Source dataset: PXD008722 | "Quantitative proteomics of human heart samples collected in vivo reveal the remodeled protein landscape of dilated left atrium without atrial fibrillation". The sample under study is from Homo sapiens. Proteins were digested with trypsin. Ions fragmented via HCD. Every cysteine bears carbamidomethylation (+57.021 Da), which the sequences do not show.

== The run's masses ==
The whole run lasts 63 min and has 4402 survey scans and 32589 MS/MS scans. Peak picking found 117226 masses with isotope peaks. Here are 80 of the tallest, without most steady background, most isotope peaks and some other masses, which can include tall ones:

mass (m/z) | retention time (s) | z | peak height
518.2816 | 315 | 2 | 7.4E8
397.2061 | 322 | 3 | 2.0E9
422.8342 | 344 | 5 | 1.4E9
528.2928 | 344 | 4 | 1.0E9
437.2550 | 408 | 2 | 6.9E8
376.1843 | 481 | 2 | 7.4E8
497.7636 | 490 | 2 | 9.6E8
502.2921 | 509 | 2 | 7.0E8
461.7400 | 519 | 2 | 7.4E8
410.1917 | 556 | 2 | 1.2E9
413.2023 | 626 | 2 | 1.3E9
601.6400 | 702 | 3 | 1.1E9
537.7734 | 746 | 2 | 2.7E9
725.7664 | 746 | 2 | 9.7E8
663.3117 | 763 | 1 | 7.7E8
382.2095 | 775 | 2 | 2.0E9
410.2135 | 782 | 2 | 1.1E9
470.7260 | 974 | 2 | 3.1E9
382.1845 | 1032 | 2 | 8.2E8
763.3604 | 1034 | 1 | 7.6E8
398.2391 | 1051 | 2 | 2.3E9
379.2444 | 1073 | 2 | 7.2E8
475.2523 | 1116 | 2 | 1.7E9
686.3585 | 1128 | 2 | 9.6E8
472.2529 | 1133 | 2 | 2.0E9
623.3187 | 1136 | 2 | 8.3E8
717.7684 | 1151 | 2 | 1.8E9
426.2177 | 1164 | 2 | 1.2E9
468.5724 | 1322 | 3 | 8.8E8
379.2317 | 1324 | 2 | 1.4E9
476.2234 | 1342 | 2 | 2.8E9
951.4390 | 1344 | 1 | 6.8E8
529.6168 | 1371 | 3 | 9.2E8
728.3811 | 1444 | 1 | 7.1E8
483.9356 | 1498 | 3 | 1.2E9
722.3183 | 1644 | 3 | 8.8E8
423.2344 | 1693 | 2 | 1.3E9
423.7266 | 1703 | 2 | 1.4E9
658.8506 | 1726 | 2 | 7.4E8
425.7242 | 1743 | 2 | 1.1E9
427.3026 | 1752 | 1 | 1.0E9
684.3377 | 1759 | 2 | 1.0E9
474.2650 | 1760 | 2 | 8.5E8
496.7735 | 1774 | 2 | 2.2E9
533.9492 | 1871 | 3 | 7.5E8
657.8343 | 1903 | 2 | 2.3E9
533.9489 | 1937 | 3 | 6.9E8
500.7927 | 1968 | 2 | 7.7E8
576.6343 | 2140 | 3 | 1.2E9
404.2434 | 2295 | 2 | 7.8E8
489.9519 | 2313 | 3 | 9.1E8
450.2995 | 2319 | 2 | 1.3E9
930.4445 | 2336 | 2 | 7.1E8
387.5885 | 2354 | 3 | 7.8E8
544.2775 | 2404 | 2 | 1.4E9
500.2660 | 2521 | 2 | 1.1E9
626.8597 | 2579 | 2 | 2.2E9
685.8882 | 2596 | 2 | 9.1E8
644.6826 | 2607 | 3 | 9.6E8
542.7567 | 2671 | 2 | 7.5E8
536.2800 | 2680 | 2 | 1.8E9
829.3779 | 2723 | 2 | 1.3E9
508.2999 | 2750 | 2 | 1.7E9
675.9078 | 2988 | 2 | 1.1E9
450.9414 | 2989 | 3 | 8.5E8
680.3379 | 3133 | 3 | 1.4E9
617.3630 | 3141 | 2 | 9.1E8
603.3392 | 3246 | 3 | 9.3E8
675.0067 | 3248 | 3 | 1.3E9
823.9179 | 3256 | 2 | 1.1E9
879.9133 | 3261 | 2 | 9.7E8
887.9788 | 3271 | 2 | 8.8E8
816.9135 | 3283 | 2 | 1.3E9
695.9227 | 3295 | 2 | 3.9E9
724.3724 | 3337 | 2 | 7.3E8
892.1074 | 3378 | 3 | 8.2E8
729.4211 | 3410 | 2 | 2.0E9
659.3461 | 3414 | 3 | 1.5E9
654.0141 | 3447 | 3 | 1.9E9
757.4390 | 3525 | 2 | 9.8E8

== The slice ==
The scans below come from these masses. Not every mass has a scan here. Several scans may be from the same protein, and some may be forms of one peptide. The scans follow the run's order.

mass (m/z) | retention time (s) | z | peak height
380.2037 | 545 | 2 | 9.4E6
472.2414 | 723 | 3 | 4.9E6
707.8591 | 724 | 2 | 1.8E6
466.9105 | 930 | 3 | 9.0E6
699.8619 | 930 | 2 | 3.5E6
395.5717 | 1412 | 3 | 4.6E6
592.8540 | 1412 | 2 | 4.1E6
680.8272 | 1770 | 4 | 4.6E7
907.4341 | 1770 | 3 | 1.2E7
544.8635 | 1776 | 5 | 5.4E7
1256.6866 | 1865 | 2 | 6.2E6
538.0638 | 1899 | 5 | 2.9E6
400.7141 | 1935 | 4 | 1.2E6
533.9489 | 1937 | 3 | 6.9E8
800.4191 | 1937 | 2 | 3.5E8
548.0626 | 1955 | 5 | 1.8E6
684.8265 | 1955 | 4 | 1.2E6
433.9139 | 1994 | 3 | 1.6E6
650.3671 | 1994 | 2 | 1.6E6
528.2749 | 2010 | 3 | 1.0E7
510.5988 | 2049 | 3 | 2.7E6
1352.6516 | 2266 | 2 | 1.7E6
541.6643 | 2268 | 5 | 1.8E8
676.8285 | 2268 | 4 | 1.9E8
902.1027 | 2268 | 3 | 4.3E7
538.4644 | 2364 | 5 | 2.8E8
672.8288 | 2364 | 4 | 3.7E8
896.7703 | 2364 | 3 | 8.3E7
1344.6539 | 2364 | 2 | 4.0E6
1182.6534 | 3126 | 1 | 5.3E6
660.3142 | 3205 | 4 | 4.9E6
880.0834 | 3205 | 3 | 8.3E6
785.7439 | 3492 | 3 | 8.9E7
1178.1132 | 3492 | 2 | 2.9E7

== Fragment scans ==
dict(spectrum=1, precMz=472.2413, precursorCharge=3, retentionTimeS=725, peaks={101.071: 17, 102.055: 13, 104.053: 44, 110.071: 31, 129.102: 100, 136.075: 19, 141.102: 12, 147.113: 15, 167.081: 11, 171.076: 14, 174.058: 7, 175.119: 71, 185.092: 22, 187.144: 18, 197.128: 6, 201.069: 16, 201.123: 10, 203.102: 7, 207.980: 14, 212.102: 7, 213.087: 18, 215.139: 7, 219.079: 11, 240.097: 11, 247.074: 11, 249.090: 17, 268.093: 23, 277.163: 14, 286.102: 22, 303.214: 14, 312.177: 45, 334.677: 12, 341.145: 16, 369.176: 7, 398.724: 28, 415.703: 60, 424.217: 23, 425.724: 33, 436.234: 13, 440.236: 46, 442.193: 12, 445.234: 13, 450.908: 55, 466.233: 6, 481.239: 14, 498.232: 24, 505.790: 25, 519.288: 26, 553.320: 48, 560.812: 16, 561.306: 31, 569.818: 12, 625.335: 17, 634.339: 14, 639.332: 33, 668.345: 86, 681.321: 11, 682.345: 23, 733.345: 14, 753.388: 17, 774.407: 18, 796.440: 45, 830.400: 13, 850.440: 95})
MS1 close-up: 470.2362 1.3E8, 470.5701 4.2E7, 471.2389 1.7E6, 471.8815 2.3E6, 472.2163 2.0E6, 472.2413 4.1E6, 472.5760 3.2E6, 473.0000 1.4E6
Peptide call: M[Oxidation]EQTIKDLQHR (confidence 99%)
Protein: Myosin-6 (MYH6, P13533) (or a close relative)
Marked peaks: 101.071 -> immonium Q, 102.055 -> immonium E, 104.053 -> immonium M, 110.071 -> immonium H, 175.119 -> y1, 213.087 -> b2-CH4SO, 249.090 -> a2, 277.163 -> y4(2+), 312.177 -> y2, 334.677 -> y5(2+), 341.145 -> b3-CH4SO, 398.724 -> y6(2+), 440.236 -> y3, 442.193 -> b4-CH4SO, 450.908 -> prec-CH4SO(3+), 466.233 -> prec-H2O(3+), 505.790 -> y8(2+), 553.320 -> y4, 560.812 -> y9-H2O(2+), 561.306 -> y9-NH3(2+), 569.818 -> y9(2+), 625.335 -> y10-H2O(2+), 634.339 -> y10(2+), 668.345 -> y5, 796.440 -> y6

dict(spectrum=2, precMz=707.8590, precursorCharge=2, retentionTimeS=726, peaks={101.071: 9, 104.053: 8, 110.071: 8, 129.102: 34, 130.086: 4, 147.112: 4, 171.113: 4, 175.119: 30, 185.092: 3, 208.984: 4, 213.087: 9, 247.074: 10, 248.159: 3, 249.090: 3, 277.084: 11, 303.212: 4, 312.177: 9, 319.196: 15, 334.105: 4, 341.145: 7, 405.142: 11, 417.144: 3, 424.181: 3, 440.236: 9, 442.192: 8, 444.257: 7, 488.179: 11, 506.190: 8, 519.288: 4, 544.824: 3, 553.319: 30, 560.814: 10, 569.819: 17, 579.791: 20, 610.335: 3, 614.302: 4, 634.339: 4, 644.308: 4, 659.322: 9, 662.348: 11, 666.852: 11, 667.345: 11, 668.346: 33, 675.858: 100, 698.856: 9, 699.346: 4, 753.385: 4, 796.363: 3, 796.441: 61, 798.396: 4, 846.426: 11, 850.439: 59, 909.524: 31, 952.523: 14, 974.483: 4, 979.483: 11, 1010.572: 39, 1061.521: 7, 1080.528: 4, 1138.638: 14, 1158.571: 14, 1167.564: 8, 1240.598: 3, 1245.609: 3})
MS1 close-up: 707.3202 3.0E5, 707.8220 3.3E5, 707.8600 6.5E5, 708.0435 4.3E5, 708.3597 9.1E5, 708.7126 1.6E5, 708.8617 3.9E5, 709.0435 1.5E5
Same neutral mass as scan 1, at another charge and at about the same time. The peaks in common include scan 1's y1, y2, y3, y4, y5, y6, y9(2+) and y10(2+).
Peptide call: M[Oxidation]EQTIKDLQHR (confidence 99%)
Protein: Myosin-6 (MYH6, P13533) (or a close relative)
Marked peaks: 101.071 -> immonium Q, 104.053 -> immonium M, 110.071 -> immonium H, 175.119 -> y1, 213.087 -> b2-CH4SO, 249.090 -> a2, 277.084 -> b2, 312.177 -> y2, 341.145 -> b3-CH4SO, 405.142 -> b3, 440.236 -> y3, 442.192 -> b4-CH4SO, 488.179 -> b4-H2O, 506.190 -> b4, 553.319 -> y4, 560.814 -> y9-H2O(2+), 569.819 -> y9(2+), 634.339 -> y10(2+), 668.346 -> y5, 675.858 -> prec-CH4SO(2+), 698.856 -> prec-H2O(2+), 699.346 -> prec-NH3(2+), 796.441 -> y6, 798.396 -> b7-CH4SO, 909.524 -> y7, 1010.572 -> y8, 1138.638 -> y9, 1240.598 -> b10

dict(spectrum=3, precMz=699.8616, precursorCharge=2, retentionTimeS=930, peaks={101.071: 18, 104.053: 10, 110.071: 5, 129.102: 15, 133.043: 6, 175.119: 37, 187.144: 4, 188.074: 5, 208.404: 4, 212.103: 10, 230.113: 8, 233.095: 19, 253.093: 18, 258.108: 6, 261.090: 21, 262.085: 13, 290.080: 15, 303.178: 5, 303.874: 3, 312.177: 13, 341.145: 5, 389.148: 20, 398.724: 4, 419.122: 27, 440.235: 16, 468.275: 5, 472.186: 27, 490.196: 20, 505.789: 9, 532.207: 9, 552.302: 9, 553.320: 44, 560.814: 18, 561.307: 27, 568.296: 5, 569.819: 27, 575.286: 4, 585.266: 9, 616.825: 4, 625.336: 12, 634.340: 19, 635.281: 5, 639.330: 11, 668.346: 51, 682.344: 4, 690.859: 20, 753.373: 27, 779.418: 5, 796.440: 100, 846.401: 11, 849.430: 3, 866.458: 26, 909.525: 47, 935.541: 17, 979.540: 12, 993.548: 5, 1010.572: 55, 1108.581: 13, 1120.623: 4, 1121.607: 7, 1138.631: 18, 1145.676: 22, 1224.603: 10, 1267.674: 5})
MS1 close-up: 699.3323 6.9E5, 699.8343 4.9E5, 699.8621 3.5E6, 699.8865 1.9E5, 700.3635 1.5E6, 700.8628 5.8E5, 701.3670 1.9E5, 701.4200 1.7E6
Against scan 1, this peptide measures about 15.99 Da lighter. Shared peaks include that scan's y3, y4, y5, y6, y6(2+), y8(2+), y9(2+) and y10(2+).
Peptide call: MEQTIKDLQHR (confidence 99%)
Protein: Myosin-6 (MYH6, P13533) (or a close relative)
Marked peaks: 101.071 -> immonium Q, 104.053 -> immonium M, 110.071 -> immonium H, 175.119 -> y1, 212.103 -> int. QT-H2O, 230.113 -> int. QT, 233.095 -> a2, 258.108 -> int. EQ, 261.090 -> b2, 312.177 -> y2, 389.148 -> b3, 398.724 -> y6(2+), 440.235 -> y3, 472.186 -> b4-H2O, 490.196 -> b4, 505.789 -> y8(2+), 553.320 -> y4, 560.814 -> y9-H2O(2+), 561.307 -> y9-NH3(2+), 569.819 -> y9(2+), 585.266 -> b5-H2O, 625.336 -> y10-H2O(2+), 634.340 -> y10(2+), 668.346 -> y5, 690.859 -> prec-H2O(2+), 779.418 -> y6-NH3, 796.440 -> y6, 846.401 -> b7, 909.525 -> y7, 993.548 -> y8-NH3, 1010.572 -> y8, 1120.623 -> y9-H2O, 1121.607 -> y9-NH3, 1138.631 -> y9, 1224.603 -> b10, 1267.674 -> y10

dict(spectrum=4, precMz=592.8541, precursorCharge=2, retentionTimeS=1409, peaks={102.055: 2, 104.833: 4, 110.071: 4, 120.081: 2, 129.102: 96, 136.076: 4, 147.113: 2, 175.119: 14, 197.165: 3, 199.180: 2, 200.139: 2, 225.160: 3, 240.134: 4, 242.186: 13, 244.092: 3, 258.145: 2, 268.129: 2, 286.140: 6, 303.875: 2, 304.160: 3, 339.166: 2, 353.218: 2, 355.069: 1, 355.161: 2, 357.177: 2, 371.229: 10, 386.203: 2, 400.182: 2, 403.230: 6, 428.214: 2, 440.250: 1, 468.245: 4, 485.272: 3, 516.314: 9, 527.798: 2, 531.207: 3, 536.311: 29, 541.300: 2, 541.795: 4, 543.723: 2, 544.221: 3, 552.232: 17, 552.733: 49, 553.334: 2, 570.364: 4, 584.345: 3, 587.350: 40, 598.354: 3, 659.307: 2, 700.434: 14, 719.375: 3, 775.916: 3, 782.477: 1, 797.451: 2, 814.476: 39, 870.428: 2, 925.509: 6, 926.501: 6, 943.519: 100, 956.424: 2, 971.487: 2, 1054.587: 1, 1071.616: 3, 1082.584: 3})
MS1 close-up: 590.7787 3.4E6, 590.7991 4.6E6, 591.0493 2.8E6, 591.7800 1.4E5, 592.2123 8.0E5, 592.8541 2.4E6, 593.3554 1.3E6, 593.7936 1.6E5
Peptide call: LKENIAIVER (confidence 99%)
Protein: Myosin-6 (MYH6, P13533) (or a close relative)
Marked peaks: 102.055 -> immonium E, 175.119 -> y1, 225.160 -> b2-NH3, 240.134 -> int. KE-H2O, 242.186 -> b2, 244.092 -> int. EN, 258.145 -> int. KE, 304.160 -> y2, 339.166 -> int. ENI-H2O, 353.218 -> b3-H2O, 357.177 -> int. ENI, 371.229 -> b3, 386.203 -> y3-NH3, 403.230 -> y3, 428.214 -> int. ENIA, 468.245 -> b4-NH3, 485.272 -> b4, 516.314 -> y4, 527.798 -> y9-NH3(2+), 536.311 -> y9(2+), 570.364 -> a5, 584.345 -> prec-NH3(2+), 587.350 -> y5, 598.354 -> b5, 700.434 -> y6, 782.477 -> b7, 797.451 -> y7-NH3, 814.476 -> y7, 925.509 -> y8-H2O, 926.501 -> y8-NH3, 943.519 -> y8, 1054.587 -> y9-NH3, 1071.616 -> y9

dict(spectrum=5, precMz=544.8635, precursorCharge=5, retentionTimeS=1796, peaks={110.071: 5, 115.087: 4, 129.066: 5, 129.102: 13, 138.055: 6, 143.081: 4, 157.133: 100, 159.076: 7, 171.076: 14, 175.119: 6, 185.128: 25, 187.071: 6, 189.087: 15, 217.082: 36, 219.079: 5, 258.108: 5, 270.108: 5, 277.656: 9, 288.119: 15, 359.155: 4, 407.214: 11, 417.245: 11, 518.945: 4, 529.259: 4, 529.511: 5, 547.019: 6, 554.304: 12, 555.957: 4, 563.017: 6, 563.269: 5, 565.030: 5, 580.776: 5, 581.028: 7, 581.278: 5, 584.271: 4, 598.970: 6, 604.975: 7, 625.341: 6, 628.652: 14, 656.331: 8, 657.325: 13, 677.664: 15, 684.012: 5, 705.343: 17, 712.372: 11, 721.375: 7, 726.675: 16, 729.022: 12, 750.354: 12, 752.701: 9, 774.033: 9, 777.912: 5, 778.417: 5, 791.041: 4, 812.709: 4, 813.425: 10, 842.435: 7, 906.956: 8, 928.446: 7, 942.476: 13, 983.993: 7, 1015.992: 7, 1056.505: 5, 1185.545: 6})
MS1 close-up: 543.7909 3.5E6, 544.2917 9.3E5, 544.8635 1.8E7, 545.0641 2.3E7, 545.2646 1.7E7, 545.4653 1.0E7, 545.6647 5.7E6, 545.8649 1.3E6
Peptide call: AITDAAM[Oxidation]M[Oxidation]AEELKKEQDTSAHLER (confidence 99%)
Protein: Myosin-6 (MYH6, P13533) (or a close relative)
Marked peaks: 110.071 -> immonium H, 115.087 -> int. AA-CO, 143.081 -> int. AA, 157.133 -> a2, 159.076 -> int. SA, 171.076 -> int. TS-H2O, 175.119 -> y1, 185.128 -> b2, 187.071 -> int. DA, 189.087 -> int. TS, 217.082 -> int. TD, 219.079 -> int. AM[Oxidation], 258.108 -> int. EQ, 270.108 -> int. TDA-H2O, 277.656 -> y4(2+), 288.119 -> int. TDA, 359.155 -> int. TDAA, 407.214 -> y7(2+), 417.245 -> y3, 518.945 -> y13(3+), 554.304 -> y4, 584.271 -> y10-H2O(2+), 604.975 -> y15(3+), 625.341 -> y5, 628.652 -> y16(3+), 657.325 -> y11(2+), 677.664 -> y17(3+), 712.372 -> y6, 721.375 -> y12(2+), 726.675 -> y18(3+), 750.354 -> y19(3+), 774.033 -> y20(3+), 777.912 -> y13(2+), 778.417 -> y13(2+) 13C, 813.425 -> y7, 842.435 -> y14(2+), 906.956 -> y15(2+), 928.446 -> y8, 942.476 -> y16(2+), 983.993 -> y17-CH4SO(2+), 1015.992 -> y17(2+), 1056.505 -> y9, 1185.545 -> y10

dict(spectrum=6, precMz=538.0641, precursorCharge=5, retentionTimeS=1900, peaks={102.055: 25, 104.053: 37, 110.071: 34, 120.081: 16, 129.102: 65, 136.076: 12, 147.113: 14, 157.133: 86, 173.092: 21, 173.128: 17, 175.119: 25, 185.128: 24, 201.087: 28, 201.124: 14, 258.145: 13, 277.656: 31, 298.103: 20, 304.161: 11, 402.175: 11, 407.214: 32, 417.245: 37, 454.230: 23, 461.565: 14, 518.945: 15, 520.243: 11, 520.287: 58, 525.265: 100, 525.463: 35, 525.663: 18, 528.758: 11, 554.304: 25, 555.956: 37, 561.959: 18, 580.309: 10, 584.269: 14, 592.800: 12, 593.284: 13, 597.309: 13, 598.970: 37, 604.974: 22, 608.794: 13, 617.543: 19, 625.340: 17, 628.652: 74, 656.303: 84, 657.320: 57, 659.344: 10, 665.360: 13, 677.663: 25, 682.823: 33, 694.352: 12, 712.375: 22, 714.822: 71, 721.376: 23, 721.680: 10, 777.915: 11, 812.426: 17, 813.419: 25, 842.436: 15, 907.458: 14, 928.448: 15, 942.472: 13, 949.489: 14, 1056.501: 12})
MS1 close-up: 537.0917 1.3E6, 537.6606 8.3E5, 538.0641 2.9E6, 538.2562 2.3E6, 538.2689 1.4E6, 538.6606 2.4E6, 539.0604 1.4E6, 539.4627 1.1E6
Peptide call: AITD[Dehydrated]AAMM[Oxidation]AEELKKEQDTSAHLER (confidence 50%); alternatively AIT[Dehydrated]DAAMM[Oxidation]AEELKKEQDTSAHLER (confidence 30%); alternatively AIT[Dehydrated]DAAM[Oxidation]MAEELKKEQDTSAHLER (confidence 10%)
The doubt is over which residue is modified.
Protein: Myosin-6 (MYH6, P13533) (or a close relative)
Marked peaks for the leading candidate: 102.055 -> immonium E, 104.053 -> immonium M, 110.071 -> immonium H, 157.133 -> a2, 173.092 -> int. AE-CO, 175.119 -> y1, 185.128 -> b2, 201.087 -> int. AE, 258.145 -> int. KE, 277.656 -> y4(2+), 304.161 -> y2, 407.214 -> y7(2+), 417.245 -> y3, 454.230 -> b5, 518.945 -> y13(3+), 520.243 -> y9-NH3(2+), 525.265 -> b6, 528.758 -> y9(2+), 554.304 -> y4, 561.959 -> y14(3+), 584.269 -> y10-H2O(2+), 604.974 -> y15(3+), 625.340 -> y5, 628.652 -> y16(3+), 656.303 -> b7, 657.320 -> y11(2+), 677.663 -> y17(3+), 712.375 -> y6, 721.376 -> y12(2+), 777.915 -> y13(2+), 813.419 -> y7, 842.436 -> y14(2+), 928.448 -> y8, 942.472 -> y16(2+), 1056.501 -> y9

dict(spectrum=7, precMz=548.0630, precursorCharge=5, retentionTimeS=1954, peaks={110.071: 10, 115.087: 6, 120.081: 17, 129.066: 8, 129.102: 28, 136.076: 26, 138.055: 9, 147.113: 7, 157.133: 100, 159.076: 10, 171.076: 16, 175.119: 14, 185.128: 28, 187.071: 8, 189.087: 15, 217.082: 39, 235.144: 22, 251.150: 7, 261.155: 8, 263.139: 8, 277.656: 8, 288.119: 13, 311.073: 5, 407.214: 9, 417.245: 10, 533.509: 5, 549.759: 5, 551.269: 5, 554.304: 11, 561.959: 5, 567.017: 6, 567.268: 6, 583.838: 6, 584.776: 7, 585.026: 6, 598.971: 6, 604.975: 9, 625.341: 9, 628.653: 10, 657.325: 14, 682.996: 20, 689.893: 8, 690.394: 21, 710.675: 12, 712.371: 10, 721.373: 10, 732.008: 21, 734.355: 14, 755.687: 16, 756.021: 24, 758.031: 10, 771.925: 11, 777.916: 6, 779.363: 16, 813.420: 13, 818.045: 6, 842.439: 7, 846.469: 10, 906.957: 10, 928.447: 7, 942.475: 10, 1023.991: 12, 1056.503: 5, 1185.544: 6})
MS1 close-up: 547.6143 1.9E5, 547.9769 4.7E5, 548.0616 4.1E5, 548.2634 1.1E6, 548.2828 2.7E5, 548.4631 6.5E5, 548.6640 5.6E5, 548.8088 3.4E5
Compared with scan 5, the neutral mass is about 16.00 Da heavier. Shared peaks include that scan's y11(2+), y12(2+), y13(2+), y14(2+), y15(2+), y15(3+), y16(2+) and y16(3+). Shifted by that mass, divided by the ion's charge: that scan's y17(2+) to 1023.991, y17(3+) to 682.996, y18(3+) to 732.008, y19(3+) to 755.687, y20(3+) to 779.363.
Peptide call: AITDAAM[Oxidation]M[Dioxidation]AEELKKEQDTSAHLER (confidence 90%)
Protein: Myosin-6 (MYH6, P13533) (or a close relative)
Marked peaks: 110.071 -> immonium H, 157.133 -> a2, 159.076 -> int. SA, 171.076 -> int. TS-H2O, 175.119 -> y1, 185.128 -> b2, 187.071 -> int. DA, 189.087 -> int. TS, 217.082 -> int. TD, 251.150 -> int. HL, 277.656 -> y4(2+), 288.119 -> int. TDA, 311.073 -> int. M[Oxidation]M[Dioxidation], 407.214 -> y7(2+), 417.245 -> y3, 554.304 -> y4, 561.959 -> y14(3+), 604.975 -> y15(3+), 625.341 -> y5, 628.653 -> y16(3+), 657.325 -> y11(2+), 682.996 -> y17(3+), 712.371 -> y6, 721.373 -> y12(2+), 732.008 -> y18(3+), 755.687 -> y19(3+), 756.021 -> y19(3+) 13C, 777.916 -> y13(2+), 779.363 -> y20(3+), 813.420 -> y7, 842.439 -> y14(2+), 906.957 -> y15(2+), 928.447 -> y8, 942.475 -> y16(2+), 1023.991 -> y17(2+), 1056.503 -> y9, 1185.544 -> y10

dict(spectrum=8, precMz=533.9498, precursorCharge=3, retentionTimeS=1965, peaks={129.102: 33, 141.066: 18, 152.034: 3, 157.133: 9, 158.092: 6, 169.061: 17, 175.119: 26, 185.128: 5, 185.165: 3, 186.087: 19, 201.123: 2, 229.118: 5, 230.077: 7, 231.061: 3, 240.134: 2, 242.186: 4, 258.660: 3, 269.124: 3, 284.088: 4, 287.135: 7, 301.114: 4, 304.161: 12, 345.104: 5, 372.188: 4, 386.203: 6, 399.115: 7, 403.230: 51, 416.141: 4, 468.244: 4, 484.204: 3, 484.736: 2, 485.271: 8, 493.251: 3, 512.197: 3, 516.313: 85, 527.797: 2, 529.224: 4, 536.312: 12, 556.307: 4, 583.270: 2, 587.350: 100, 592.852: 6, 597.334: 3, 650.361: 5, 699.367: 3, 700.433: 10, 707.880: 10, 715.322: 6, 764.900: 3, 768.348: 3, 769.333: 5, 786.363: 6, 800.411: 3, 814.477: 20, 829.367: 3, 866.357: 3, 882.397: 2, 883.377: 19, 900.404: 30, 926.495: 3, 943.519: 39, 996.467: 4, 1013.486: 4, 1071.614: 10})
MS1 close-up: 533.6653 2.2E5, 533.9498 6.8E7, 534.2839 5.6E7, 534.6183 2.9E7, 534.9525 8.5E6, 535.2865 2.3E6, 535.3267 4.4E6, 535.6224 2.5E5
Against scan 4, this peptide measures about 415.13 Da heavier. Recurring here: that scan's y3, y4, y5, y6, y7, y8, y9 and y9(2+). Moved by the same mass: scan 4's b3 to 786.363 (b7 here), b4 to 900.404 (b8 here), b5 to 1013.486 (b9 here).
Peptide call: ANDDLKENIAIVER (confidence 99%)
Protein: Myosin-6 (MYH6, P13533) (or a close relative)
Marked peaks: 157.133 -> int. IA-CO, 158.092 -> a2, 169.061 -> b2-NH3, 175.119 -> y1, 185.128 -> int. IA, 186.087 -> b2, 201.123 -> int. DL-CO, 229.118 -> int. DL, 230.077 -> int. ND, 231.061 -> int. DD, 242.186 -> int. LK, 258.660 -> y4(2+), 284.088 -> b3-NH3, 287.135 -> y2-NH3, 301.114 -> b3, 304.161 -> y2, 345.104 -> int. NDD, 372.188 -> int. KEN, 386.203 -> y3-NH3, 399.115 -> b4-NH3, 403.230 -> y3, 416.141 -> b4, 485.271 -> int. LKEN, 512.197 -> b5-NH3, 516.313 -> y4, 527.797 -> y9-NH3(2+), 529.224 -> b5, 536.312 -> y9(2+), 587.350 -> y5, 592.852 -> y10(2+), 650.361 -> y11(2+), 699.367 -> y12-NH3(2+), 700.433 -> y6, 707.880 -> y12(2+), 764.900 -> y13(2+), 768.348 -> b7-H2O, 769.333 -> b7-NH3, 786.363 -> b7, 814.477 -> y7, 882.397 -> b8-H2O, 883.377 -> b8-NH3, 900.404 -> b8, 926.495 -> y8-NH3, 943.519 -> y8, 996.467 -> b9-NH3, 1013.486 -> b9, 1071.614 -> y9

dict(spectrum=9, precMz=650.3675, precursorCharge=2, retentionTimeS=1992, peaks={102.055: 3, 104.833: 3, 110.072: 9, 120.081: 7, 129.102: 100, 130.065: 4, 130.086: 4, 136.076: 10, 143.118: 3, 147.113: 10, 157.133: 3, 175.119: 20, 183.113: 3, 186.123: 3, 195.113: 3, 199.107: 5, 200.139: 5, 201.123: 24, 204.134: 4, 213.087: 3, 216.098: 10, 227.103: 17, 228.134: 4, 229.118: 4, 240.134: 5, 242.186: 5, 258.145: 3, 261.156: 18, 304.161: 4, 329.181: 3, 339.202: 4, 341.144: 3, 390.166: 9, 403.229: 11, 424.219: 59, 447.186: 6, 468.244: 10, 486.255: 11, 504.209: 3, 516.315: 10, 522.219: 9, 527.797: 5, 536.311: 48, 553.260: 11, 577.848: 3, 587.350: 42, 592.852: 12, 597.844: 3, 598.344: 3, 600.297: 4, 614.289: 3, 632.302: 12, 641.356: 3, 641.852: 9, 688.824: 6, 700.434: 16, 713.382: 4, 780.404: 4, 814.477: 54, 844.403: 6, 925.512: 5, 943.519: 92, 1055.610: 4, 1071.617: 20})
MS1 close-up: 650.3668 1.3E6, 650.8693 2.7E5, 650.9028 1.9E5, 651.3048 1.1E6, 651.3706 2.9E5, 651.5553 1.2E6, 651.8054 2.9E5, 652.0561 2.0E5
Relative to scan 4, this peptide measures about 115.03 Da heavier. The peaks in common include scan 4's y3, y4, y5, y6, y7, y8, y9 and y9(2+). Shifted by that mass: scan 4's b3 to 486.255 (b4 here), b4 to 600.297 (b5 here), b5 to 713.382 (b6 here).
Peptide call: DLKENIAIVER (confidence 99%)
Protein: Myosin-6 (MYH6, P13533) (or a close relative)
Marked peaks: 102.055 -> immonium E, 175.119 -> y1, 200.139 -> int. NI-CO, 201.123 -> a2, 228.134 -> int. NI, 229.118 -> b2, 240.134 -> int. KE-H2O, 242.186 -> int. LK, 258.145 -> int. KE, 304.161 -> y2, 339.202 -> b3-H2O, 403.229 -> y3, 468.244 -> b4-H2O, 486.255 -> b4, 516.315 -> y4, 527.797 -> y9-NH3(2+), 536.311 -> y9(2+), 587.350 -> y5, 592.852 -> y10(2+), 600.297 -> b5, 641.356 -> prec-H2O(2+), 641.852 -> prec-NH3(2+), 700.434 -> y6, 713.382 -> b6, 814.477 -> y7, 925.512 -> y8-H2O, 943.519 -> y8, 1071.617 -> y9

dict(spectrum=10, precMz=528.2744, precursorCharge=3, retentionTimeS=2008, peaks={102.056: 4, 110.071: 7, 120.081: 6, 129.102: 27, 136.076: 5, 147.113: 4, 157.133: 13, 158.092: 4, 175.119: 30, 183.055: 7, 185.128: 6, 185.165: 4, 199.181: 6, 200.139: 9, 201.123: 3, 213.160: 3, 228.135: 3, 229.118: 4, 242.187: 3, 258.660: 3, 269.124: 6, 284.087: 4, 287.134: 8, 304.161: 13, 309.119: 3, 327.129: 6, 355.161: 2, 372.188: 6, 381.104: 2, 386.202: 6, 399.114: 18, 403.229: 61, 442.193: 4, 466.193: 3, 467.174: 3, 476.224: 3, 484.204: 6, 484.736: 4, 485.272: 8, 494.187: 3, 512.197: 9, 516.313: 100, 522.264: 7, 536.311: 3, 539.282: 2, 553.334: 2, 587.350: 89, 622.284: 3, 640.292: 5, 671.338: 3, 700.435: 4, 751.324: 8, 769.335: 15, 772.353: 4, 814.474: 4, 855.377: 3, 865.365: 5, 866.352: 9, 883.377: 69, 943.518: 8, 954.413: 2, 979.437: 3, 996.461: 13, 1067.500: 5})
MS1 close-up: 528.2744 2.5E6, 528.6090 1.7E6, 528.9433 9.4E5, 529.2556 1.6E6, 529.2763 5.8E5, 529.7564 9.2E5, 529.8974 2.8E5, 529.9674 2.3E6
Against scan 8, this peptide measures about 17.03 Da lighter. The peaks in common include that scan's y3, y4, y4(2+), y5, y6, y7, y8 and y9(2+). Shifted by that mass: that scan's b3 to 284.087, b4 to 399.114, b5 to 512.197, b7 to 769.335, b8 to 883.377.
Peptide call: AN[Ammonia-loss]DDLKENIAIVER (confidence 70%); alternatively something else (confidence 30%)
Protein: Myosin-6 (MYH6, P13533) (or a close relative), if the peptide is right
Marked peaks: 102.056 -> immonium E, 157.133 -> int. IA-CO, 158.092 -> y1-NH3, 175.119 -> y1, 185.128 -> int. IA, 185.165 -> int. IV-CO, 200.139 -> int. NI-CO, 201.123 -> int. DL-CO, 213.160 -> int. IV, 228.135 -> int. NI, 229.118 -> int. DL, 242.187 -> int. LK, 258.660 -> y4(2+), 284.087 -> b3, 287.134 -> y2-NH3, 304.161 -> y2, 372.188 -> int. KEN, 381.104 -> b4-H2O, 386.202 -> y3-NH3, 399.114 -> b4, 403.229 -> y3, 442.193 -> b8(2+), 484.204 -> a5, 485.272 -> int. LKEN, 494.187 -> b5-H2O, 512.197 -> b5, 516.313 -> y4, 522.264 -> prec-H2O(3+), 536.311 -> y9(2+), 587.350 -> y5, 622.284 -> b6-H2O, 640.292 -> b6, 700.435 -> y6, 751.324 -> b7-H2O, 769.335 -> b7, 814.474 -> y7, 865.365 -> b8-H2O, 866.352 -> b8-NH3, 883.377 -> b8, 943.518 -> y8, 979.437 -> b9-NH3, 996.461 -> b9, 1067.500 -> b10

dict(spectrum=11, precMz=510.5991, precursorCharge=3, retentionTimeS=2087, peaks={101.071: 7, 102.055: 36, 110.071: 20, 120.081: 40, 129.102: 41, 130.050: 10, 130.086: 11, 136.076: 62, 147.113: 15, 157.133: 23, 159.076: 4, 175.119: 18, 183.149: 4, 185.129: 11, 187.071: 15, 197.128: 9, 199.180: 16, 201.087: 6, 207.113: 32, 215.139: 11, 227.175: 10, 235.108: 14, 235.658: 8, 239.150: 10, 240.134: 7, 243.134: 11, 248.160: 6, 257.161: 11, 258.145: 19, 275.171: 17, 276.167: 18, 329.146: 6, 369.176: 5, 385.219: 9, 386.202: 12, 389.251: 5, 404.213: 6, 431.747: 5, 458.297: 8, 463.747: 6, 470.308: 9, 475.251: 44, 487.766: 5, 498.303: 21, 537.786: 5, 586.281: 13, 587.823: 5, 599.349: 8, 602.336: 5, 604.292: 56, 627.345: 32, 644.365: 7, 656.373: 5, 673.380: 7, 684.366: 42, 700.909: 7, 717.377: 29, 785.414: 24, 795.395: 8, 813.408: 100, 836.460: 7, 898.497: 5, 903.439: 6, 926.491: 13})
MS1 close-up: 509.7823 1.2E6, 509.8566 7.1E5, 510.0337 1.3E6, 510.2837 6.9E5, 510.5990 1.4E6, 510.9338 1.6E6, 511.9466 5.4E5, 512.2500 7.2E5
Peptide call: VRELEGELEAEQK (confidence 99%)
Protein: Myosin-6 (MYH6, P13533)
Marked peaks: 101.071 -> immonium Q, 102.055 -> immonium E, 120.081 -> b2-NH3(2+), 129.102 -> y1-H2O, 130.086 -> y1-NH3, 147.113 -> y1, 159.076 -> int. EG-CO, 187.071 -> int. EG, 201.087 -> int. EA, 215.139 -> int. EL-CO, 239.150 -> b2-NH3, 243.134 -> int. EL, 257.161 -> y2-H2O, 258.145 -> y2-NH3, 275.171 -> y2, 329.146 -> int. AEQ, 385.219 -> b3, 386.202 -> y3-H2O, 404.213 -> y3, 463.747 -> b8(2+), 470.308 -> a4, 475.251 -> y4, 498.303 -> b4, 586.281 -> y5-H2O, 599.349 -> a5, 604.292 -> y5, 627.345 -> b5, 656.373 -> a6, 684.366 -> b6, 717.377 -> y6, 785.414 -> a7, 795.395 -> b7-H2O, 813.408 -> b7, 898.497 -> a8, 903.439 -> y8, 926.491 -> b8

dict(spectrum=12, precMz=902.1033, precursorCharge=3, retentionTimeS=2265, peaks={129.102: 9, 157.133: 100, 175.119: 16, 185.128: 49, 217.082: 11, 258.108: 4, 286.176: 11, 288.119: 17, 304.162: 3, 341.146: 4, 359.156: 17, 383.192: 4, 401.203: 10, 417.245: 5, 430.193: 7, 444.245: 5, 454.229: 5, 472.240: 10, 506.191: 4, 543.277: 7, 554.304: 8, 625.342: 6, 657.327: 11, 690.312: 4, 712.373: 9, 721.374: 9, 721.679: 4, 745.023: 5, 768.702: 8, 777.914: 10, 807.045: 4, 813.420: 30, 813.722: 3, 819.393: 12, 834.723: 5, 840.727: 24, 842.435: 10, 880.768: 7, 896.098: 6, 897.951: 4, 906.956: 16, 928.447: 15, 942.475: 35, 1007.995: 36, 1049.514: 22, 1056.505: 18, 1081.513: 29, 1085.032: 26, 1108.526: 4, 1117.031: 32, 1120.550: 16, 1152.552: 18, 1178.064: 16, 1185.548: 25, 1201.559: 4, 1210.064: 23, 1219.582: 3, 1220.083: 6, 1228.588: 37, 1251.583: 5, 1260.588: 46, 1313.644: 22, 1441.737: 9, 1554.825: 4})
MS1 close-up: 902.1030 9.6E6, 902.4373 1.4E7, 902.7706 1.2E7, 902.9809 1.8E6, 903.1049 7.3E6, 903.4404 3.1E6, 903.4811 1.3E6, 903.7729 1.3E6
Relative to scan 5, this peptide measures about 15.99 Da lighter. The peaks in common include that scan's y9, y10, y11(2+), y12(2+), y13(2+), y14(2+), y15(2+) and y16(2+). Shifted by that mass, divided by the ion's charge: that scan's y17(2+) to 1007.995.
Peptide call: AITDAAM[Oxidation]MAEELKKEQDTSAHLER (confidence 99%)
Protein: Myosin-6 (MYH6, P13533) (or a close relative)
Marked peaks: 157.133 -> a2, 175.119 -> y1, 185.128 -> b2, 217.082 -> int. TD, 258.108 -> int. EQ, 286.176 -> b3, 288.119 -> int. TDA, 304.162 -> y2, 359.156 -> int. TDAA, 383.192 -> b4-H2O, 401.203 -> b4, 417.245 -> y3, 444.245 -> a5, 454.229 -> b5-H2O, 472.240 -> b5, 543.277 -> b6, 554.304 -> y4, 625.342 -> y5, 657.327 -> y11(2+), 690.312 -> b7, 712.373 -> y6, 721.374 -> y12(2+), 777.914 -> y13(2+), 807.045 -> y21(3+), 813.420 -> y7, 840.727 -> y22(3+), 842.435 -> y14(2+), 880.768 -> prec-CH4SO(3+), 896.098 -> prec-H2O(3+), 897.951 -> y15-H2O(2+), 906.956 -> y15(2+), 928.447 -> y8, 942.475 -> y16(2+), 1007.995 -> y17(2+), 1049.514 -> y18-CH4SO(2+), 1056.505 -> y9, 1081.513 -> y18(2+), 1085.032 -> y19-CH4SO(2+), 1108.526 -> y19-NH3(2+), 1117.031 -> y19(2+), 1120.550 -> y20-CH4SO(2+), 1152.552 -> y20(2+), 1178.064 -> y21-CH4SO(2+), 1185.548 -> y10, 1201.559 -> y21-NH3(2+), 1210.064 -> y21(2+), 1228.588 -> y22-CH4SO(2+), 1251.583 -> y22-H2O(2+), 1260.588 -> y22(2+), 1313.644 -> y11, 1441.737 -> y12, 1554.825 -> y13

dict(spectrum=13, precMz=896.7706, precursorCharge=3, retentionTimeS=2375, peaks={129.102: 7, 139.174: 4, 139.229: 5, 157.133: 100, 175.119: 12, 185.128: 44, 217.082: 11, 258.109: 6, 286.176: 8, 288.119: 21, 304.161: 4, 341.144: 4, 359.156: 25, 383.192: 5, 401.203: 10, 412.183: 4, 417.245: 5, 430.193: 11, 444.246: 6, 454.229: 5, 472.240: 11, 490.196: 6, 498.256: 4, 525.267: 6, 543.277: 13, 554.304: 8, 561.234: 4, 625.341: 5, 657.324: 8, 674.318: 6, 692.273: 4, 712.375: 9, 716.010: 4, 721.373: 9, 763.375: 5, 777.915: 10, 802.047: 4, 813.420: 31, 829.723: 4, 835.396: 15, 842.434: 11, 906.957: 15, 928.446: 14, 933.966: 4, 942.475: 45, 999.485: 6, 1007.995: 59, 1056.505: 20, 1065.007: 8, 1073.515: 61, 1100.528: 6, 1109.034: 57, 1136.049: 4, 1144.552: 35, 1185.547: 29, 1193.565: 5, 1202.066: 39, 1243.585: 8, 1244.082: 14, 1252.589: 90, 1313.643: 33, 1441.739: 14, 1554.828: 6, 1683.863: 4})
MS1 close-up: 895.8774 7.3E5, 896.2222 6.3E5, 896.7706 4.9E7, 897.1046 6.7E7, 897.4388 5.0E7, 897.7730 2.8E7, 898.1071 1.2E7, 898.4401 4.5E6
Compared with scan 12, the neutral mass is about 16.00 Da lighter. Recurring here: scan 12's y12, y12(2+), y13, y13(2+), y14(2+), y15(2+), y16(2+) and y17(2+). Shifted by that mass, divided by the ion's charge: that scan's b7 to 674.318, y18(2+) to 1073.515, y19(2+) to 1109.034, y20(2+) to 1144.552, y21(2+) to 1202.066.
Peptide call: AITDAAMMAEELKKEQDTSAHLER (confidence 99%)
Protein: Myosin-6 (MYH6, P13533) (or a close relative)
Marked peaks: 157.133 -> a2, 175.119 -> y1, 185.128 -> b2, 217.082 -> int. TD, 258.109 -> int. EQ, 286.176 -> b3, 288.119 -> int. TDA, 304.161 -> y2, 359.156 -> int. TDAA, 383.192 -> b4-H2O, 401.203 -> b4, 417.245 -> y3, 444.246 -> a5, 454.229 -> b5-H2O, 472.240 -> b5, 525.267 -> b6-H2O, 543.277 -> b6, 554.304 -> y4, 625.341 -> y5, 657.324 -> y11(2+), 674.318 -> b7, 712.375 -> y6, 721.373 -> y12(2+), 777.915 -> y13(2+), 813.420 -> y7, 835.396 -> y22(3+), 842.434 -> y14(2+), 906.957 -> y15(2+), 928.446 -> y8, 933.966 -> y16-NH3(2+), 942.475 -> y16(2+), 999.485 -> y17-NH3(2+), 1007.995 -> y17(2+), 1056.505 -> y9, 1065.007 -> y18-NH3(2+), 1073.515 -> y18(2+), 1100.528 -> y19-NH3(2+), 1109.034 -> y19(2+), 1136.049 -> y20-NH3(2+), 1144.552 -> y20(2+), 1185.547 -> y10, 1202.066 -> y21(2+), 1243.585 -> y22-H2O(2+), 1244.082 -> y22-NH3(2+), 1252.589 -> y22(2+), 1313.643 -> y11, 1441.739 -> y12, 1554.828 -> y13, 1683.863 -> y14

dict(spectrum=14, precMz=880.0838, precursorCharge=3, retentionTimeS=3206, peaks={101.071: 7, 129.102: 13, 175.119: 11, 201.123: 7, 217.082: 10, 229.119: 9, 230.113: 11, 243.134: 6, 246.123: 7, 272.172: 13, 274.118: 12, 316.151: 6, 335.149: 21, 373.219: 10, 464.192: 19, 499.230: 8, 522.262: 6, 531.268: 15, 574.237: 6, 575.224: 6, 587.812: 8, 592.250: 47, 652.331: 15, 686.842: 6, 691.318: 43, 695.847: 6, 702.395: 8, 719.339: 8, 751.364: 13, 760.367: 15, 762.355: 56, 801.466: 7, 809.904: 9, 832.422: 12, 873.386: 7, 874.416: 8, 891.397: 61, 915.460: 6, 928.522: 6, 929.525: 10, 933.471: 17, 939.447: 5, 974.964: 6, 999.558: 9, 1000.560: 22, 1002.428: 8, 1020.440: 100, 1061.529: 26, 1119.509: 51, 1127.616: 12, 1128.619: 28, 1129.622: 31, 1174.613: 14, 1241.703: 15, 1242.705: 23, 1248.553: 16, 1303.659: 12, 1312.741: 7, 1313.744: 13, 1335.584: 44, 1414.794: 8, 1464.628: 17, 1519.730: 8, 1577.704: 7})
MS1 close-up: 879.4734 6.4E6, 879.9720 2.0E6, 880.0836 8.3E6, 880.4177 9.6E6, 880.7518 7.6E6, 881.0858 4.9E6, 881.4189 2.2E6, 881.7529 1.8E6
Peptide call: KKMESDLTQLQ[Deamidated]SEVEEAVQECR (confidence 99%)
Protein: Myosin-6 (MYH6, P13533)
Marked peaks: 101.071 -> immonium Q, 129.102 -> b2(2+), 175.119 -> y1, 201.123 -> int. DL-CO, 217.082 -> int. ES, 229.119 -> int. DL, 230.113 -> int. TQ, 243.134 -> int. LQ[Deamidated], 316.151 -> int. SDL, 335.149 -> y2, 464.192 -> y3, 522.262 -> b9-H2O(2+), 531.268 -> b9(2+), 574.237 -> y4-H2O, 575.224 -> y4-NH3, 587.812 -> b10(2+), 592.250 -> y4, 652.331 -> b11(2+), 686.842 -> b12-H2O(2+), 691.318 -> y5, 695.847 -> b12(2+), 719.339 -> b6, 751.364 -> b13-H2O(2+), 760.367 -> b13(2+), 762.355 -> y6, 809.904 -> b14(2+), 832.422 -> b7, 873.386 -> y7-H2O, 874.416 -> b15(2+), 891.397 -> y7, 915.460 -> b8-H2O, 933.471 -> b8, 1002.428 -> y8-H2O, 1020.440 -> y8, 1061.529 -> b9, 1119.509 -> y9, 1174.613 -> b10, 1248.553 -> y10, 1303.659 -> b11, 1335.584 -> y11, 1464.628 -> y12, 1519.730 -> b13, 1577.704 -> y13

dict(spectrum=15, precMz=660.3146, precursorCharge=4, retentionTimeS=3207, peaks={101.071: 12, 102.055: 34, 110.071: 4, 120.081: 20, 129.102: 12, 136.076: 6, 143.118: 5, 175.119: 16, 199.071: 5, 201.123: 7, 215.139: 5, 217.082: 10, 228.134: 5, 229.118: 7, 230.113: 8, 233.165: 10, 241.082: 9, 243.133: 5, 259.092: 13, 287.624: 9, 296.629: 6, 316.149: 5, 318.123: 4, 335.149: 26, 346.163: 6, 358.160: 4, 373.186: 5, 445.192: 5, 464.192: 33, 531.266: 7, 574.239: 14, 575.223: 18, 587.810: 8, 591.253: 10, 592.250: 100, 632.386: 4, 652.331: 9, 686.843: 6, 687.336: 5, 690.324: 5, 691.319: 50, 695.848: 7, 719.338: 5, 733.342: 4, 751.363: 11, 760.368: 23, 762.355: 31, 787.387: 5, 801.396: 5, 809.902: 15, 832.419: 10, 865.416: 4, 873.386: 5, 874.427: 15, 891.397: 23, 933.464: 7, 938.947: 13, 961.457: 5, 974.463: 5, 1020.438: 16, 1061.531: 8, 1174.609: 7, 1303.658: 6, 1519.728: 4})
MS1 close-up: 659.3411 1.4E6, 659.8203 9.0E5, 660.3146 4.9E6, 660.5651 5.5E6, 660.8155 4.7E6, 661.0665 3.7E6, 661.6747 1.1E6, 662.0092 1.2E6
The same neutral mass as scan 14, in a different charge state and at about the same time. Recurring here: that scan's y1, y2, y3, y4, y5, y6, y7 and y8.
Peptide call: KKMESDLTQLQ[Deamidated]SEVEEAVQECR (confidence 99%)
Protein: Myosin-6 (MYH6, P13533)
Marked peaks: 101.071 -> immonium Q, 102.055 -> immonium E, 129.102 -> b2(2+), 175.119 -> y1, 199.071 -> int. ES-H2O, 201.123 -> int. DL-CO, 215.139 -> int. LT, 217.082 -> int. ES, 228.134 -> int. VQ, 229.118 -> int. DL, 230.113 -> int. TQ, 241.082 -> int. EE-H2O, 243.133 -> int. LQ[Deamidated], 259.092 -> int. EE, 287.624 -> y4-H2O(2+), 296.629 -> y4(2+), 316.149 -> int. SDL, 318.123 -> y2-NH3, 335.149 -> y2, 346.163 -> y5(2+), 358.160 -> int. EVE, 445.192 -> int. ESDL, 464.192 -> y3, 531.266 -> b9(2+), 574.239 -> y4-H2O, 575.223 -> y4-NH3, 587.810 -> b10(2+), 592.250 -> y4, 652.331 -> b11(2+), 686.843 -> b12-H2O(2+), 687.336 -> b12-NH3(2+), 691.319 -> y5, 695.848 -> b12(2+), 719.338 -> b6, 751.363 -> b13-H2O(2+), 760.368 -> b13(2+), 762.355 -> y6, 801.396 -> b14-NH3(2+), 809.902 -> b14(2+), 832.419 -> b7, 865.416 -> b15-H2O(2+), 873.386 -> y7-H2O, 874.427 -> b15(2+), 891.397 -> y7, 933.464 -> b8, 938.947 -> b16(2+), 974.463 -> b17(2+), 1020.438 -> y8, 1061.531 -> b9, 1174.609 -> b10, 1303.658 -> b11, 1519.728 -> b13

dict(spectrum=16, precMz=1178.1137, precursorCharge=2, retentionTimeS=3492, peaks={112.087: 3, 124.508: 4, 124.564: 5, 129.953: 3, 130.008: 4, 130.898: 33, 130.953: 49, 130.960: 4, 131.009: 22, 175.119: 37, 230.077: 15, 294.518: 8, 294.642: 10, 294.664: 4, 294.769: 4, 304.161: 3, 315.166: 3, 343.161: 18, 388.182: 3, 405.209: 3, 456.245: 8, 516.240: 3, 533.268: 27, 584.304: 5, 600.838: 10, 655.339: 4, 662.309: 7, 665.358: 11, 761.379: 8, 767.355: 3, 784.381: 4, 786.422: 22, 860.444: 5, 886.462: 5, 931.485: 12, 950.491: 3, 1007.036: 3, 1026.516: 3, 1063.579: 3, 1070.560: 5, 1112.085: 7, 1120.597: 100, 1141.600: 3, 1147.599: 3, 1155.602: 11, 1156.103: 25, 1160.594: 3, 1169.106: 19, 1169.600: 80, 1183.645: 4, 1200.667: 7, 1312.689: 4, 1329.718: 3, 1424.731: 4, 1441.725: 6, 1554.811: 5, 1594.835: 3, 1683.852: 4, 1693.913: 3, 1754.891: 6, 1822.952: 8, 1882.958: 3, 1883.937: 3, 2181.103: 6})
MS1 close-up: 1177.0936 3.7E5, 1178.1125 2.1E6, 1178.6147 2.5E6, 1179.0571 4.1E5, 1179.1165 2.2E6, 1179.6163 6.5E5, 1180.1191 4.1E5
Peptide call: N[Deamidated]NLLQAELEELRAVVEQTER (confidence 95%)
Protein: Myosin-6 (MYH6, P13533) (or a close relative)
Marked peaks: 112.087 -> immonium R-NH3, 175.119 -> y1, 230.077 -> b2, 304.161 -> y2, 315.166 -> a3, 343.161 -> b3, 388.182 -> y3-NH3, 405.209 -> y3, 456.245 -> b4, 516.240 -> y4-NH3, 533.268 -> y4, 584.304 -> b5, 600.838 -> y10(2+), 655.339 -> b6, 662.309 -> y5, 665.358 -> y11(2+), 761.379 -> y6, 767.355 -> b7-NH3, 784.381 -> b7, 786.422 -> y13(2+), 860.444 -> y7, 886.462 -> y15(2+), 931.485 -> y8, 950.491 -> y16(2+), 1007.036 -> y17(2+), 1026.516 -> b9, 1063.579 -> y18(2+), 1070.560 -> y9-NH3, 1112.085 -> y19-NH3(2+), 1120.597 -> y19(2+), 1169.106 -> prec-H2O(2+), 1169.600 -> prec-NH3(2+), 1183.645 -> y10-NH3, 1200.667 -> y10, 1312.689 -> y11-NH3, 1329.718 -> y11, 1424.731 -> b12, 1441.725 -> y12-NH3, 1554.811 -> y13-NH3, 1594.835 -> b14, 1683.852 -> y14-NH3, 1693.913 -> b15, 1754.891 -> y15-NH3, 1822.952 -> b16, 1882.958 -> y16-NH3, 2181.103 -> b19

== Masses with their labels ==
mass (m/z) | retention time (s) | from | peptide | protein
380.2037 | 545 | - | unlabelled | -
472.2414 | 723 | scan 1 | M[Oxidation]EQTIKDLQHR | MYH6 (or a close relative)
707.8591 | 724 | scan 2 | M[Oxidation]EQTIKDLQHR | MYH6 (or a close relative)
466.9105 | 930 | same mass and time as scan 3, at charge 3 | MEQTIKDLQHR | MYH6 (or a close relative)
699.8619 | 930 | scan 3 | MEQTIKDLQHR | MYH6 (or a close relative)
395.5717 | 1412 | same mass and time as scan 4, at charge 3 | LKENIAIVER | MYH6 (or a close relative)
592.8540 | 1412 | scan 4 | LKENIAIVER | MYH6 (or a close relative)
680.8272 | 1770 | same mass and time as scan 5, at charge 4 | AITDAAM[Oxidation]M[Oxidation]AEELKKEQDTSAHLER | MYH6 (or a close relative)
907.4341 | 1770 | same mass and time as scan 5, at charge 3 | AITDAAM[Oxidation]M[Oxidation]AEELKKEQDTSAHLER | MYH6 (or a close relative)
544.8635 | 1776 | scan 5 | AITDAAM[Oxidation]M[Oxidation]AEELKKEQDTSAHLER | MYH6 (or a close relative)
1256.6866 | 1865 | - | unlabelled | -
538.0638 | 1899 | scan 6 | AITD[Dehydrated]AAMM[Oxidation]AEELKKEQDTSAHLER (site uncertain) | MYH6 (or a close relative)
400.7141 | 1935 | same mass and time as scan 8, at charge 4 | ANDDLKENIAIVER | MYH6 (or a close relative)
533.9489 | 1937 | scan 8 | ANDDLKENIAIVER | MYH6 (or a close relative)
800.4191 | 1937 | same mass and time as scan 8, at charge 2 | ANDDLKENIAIVER | MYH6 (or a close relative)
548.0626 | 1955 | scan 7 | AITDAAM[Oxidation]M[Dioxidation]AEELKKEQDTSAHLER | MYH6 (or a close relative)
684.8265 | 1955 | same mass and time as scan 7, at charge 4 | AITDAAM[Oxidation]M[Dioxidation]AEELKKEQDTSAHLER | MYH6 (or a close relative)
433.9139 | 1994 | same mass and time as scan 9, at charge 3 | DLKENIAIVER | MYH6 (or a close relative)
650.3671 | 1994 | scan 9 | DLKENIAIVER | MYH6 (or a close relative)
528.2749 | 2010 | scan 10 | AN[Ammonia-loss]DDLKENIAIVER (uncertain) | MYH6 (or a close relative), if the peptide is right
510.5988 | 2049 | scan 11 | VRELEGELEAEQK | MYH6
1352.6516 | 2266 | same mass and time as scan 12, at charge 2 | AITDAAM[Oxidation]MAEELKKEQDTSAHLER | MYH6 (or a close relative)
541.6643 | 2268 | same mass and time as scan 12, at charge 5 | AITDAAM[Oxidation]MAEELKKEQDTSAHLER | MYH6 (or a close relative)
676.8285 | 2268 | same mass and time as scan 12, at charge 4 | AITDAAM[Oxidation]MAEELKKEQDTSAHLER | MYH6 (or a close relative)
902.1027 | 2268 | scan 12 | AITDAAM[Oxidation]MAEELKKEQDTSAHLER | MYH6 (or a close relative)
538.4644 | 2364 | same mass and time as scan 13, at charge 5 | AITDAAMMAEELKKEQDTSAHLER | MYH6 (or a close relative)
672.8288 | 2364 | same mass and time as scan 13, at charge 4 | AITDAAMMAEELKKEQDTSAHLER | MYH6 (or a close relative)
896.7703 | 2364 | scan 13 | AITDAAMMAEELKKEQDTSAHLER | MYH6 (or a close relative)
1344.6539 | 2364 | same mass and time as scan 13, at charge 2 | AITDAAMMAEELKKEQDTSAHLER | MYH6 (or a close relative)
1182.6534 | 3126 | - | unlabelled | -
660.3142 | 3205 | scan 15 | KKMESDLTQLQ[Deamidated]SEVEEAVQECR | MYH6
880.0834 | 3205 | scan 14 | KKMESDLTQLQ[Deamidated]SEVEEAVQECR | MYH6
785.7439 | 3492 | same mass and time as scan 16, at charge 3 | N[Deamidated]NLLQAELEELRAVVEQTER | MYH6 (or a close relative)
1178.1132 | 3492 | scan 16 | N[Deamidated]NLLQAELEELRAVVEQTER | MYH6 (or a close relative)

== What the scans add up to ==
- Scans 1, 2, 3, 4, 5, 6, 7, 8, 9, 11, 12, 13, 14, 15 and 16: 8 peptides of Myosin-6 (MYH6, P13533). These scans cover residues 1665-1678, 1680-1699, 1730-1751, 1760-1783, 1788-1798 and 1821-1833 of its 1939 residues. 6 of the peptides could also come from a close relative. Scan 10 may belong here too.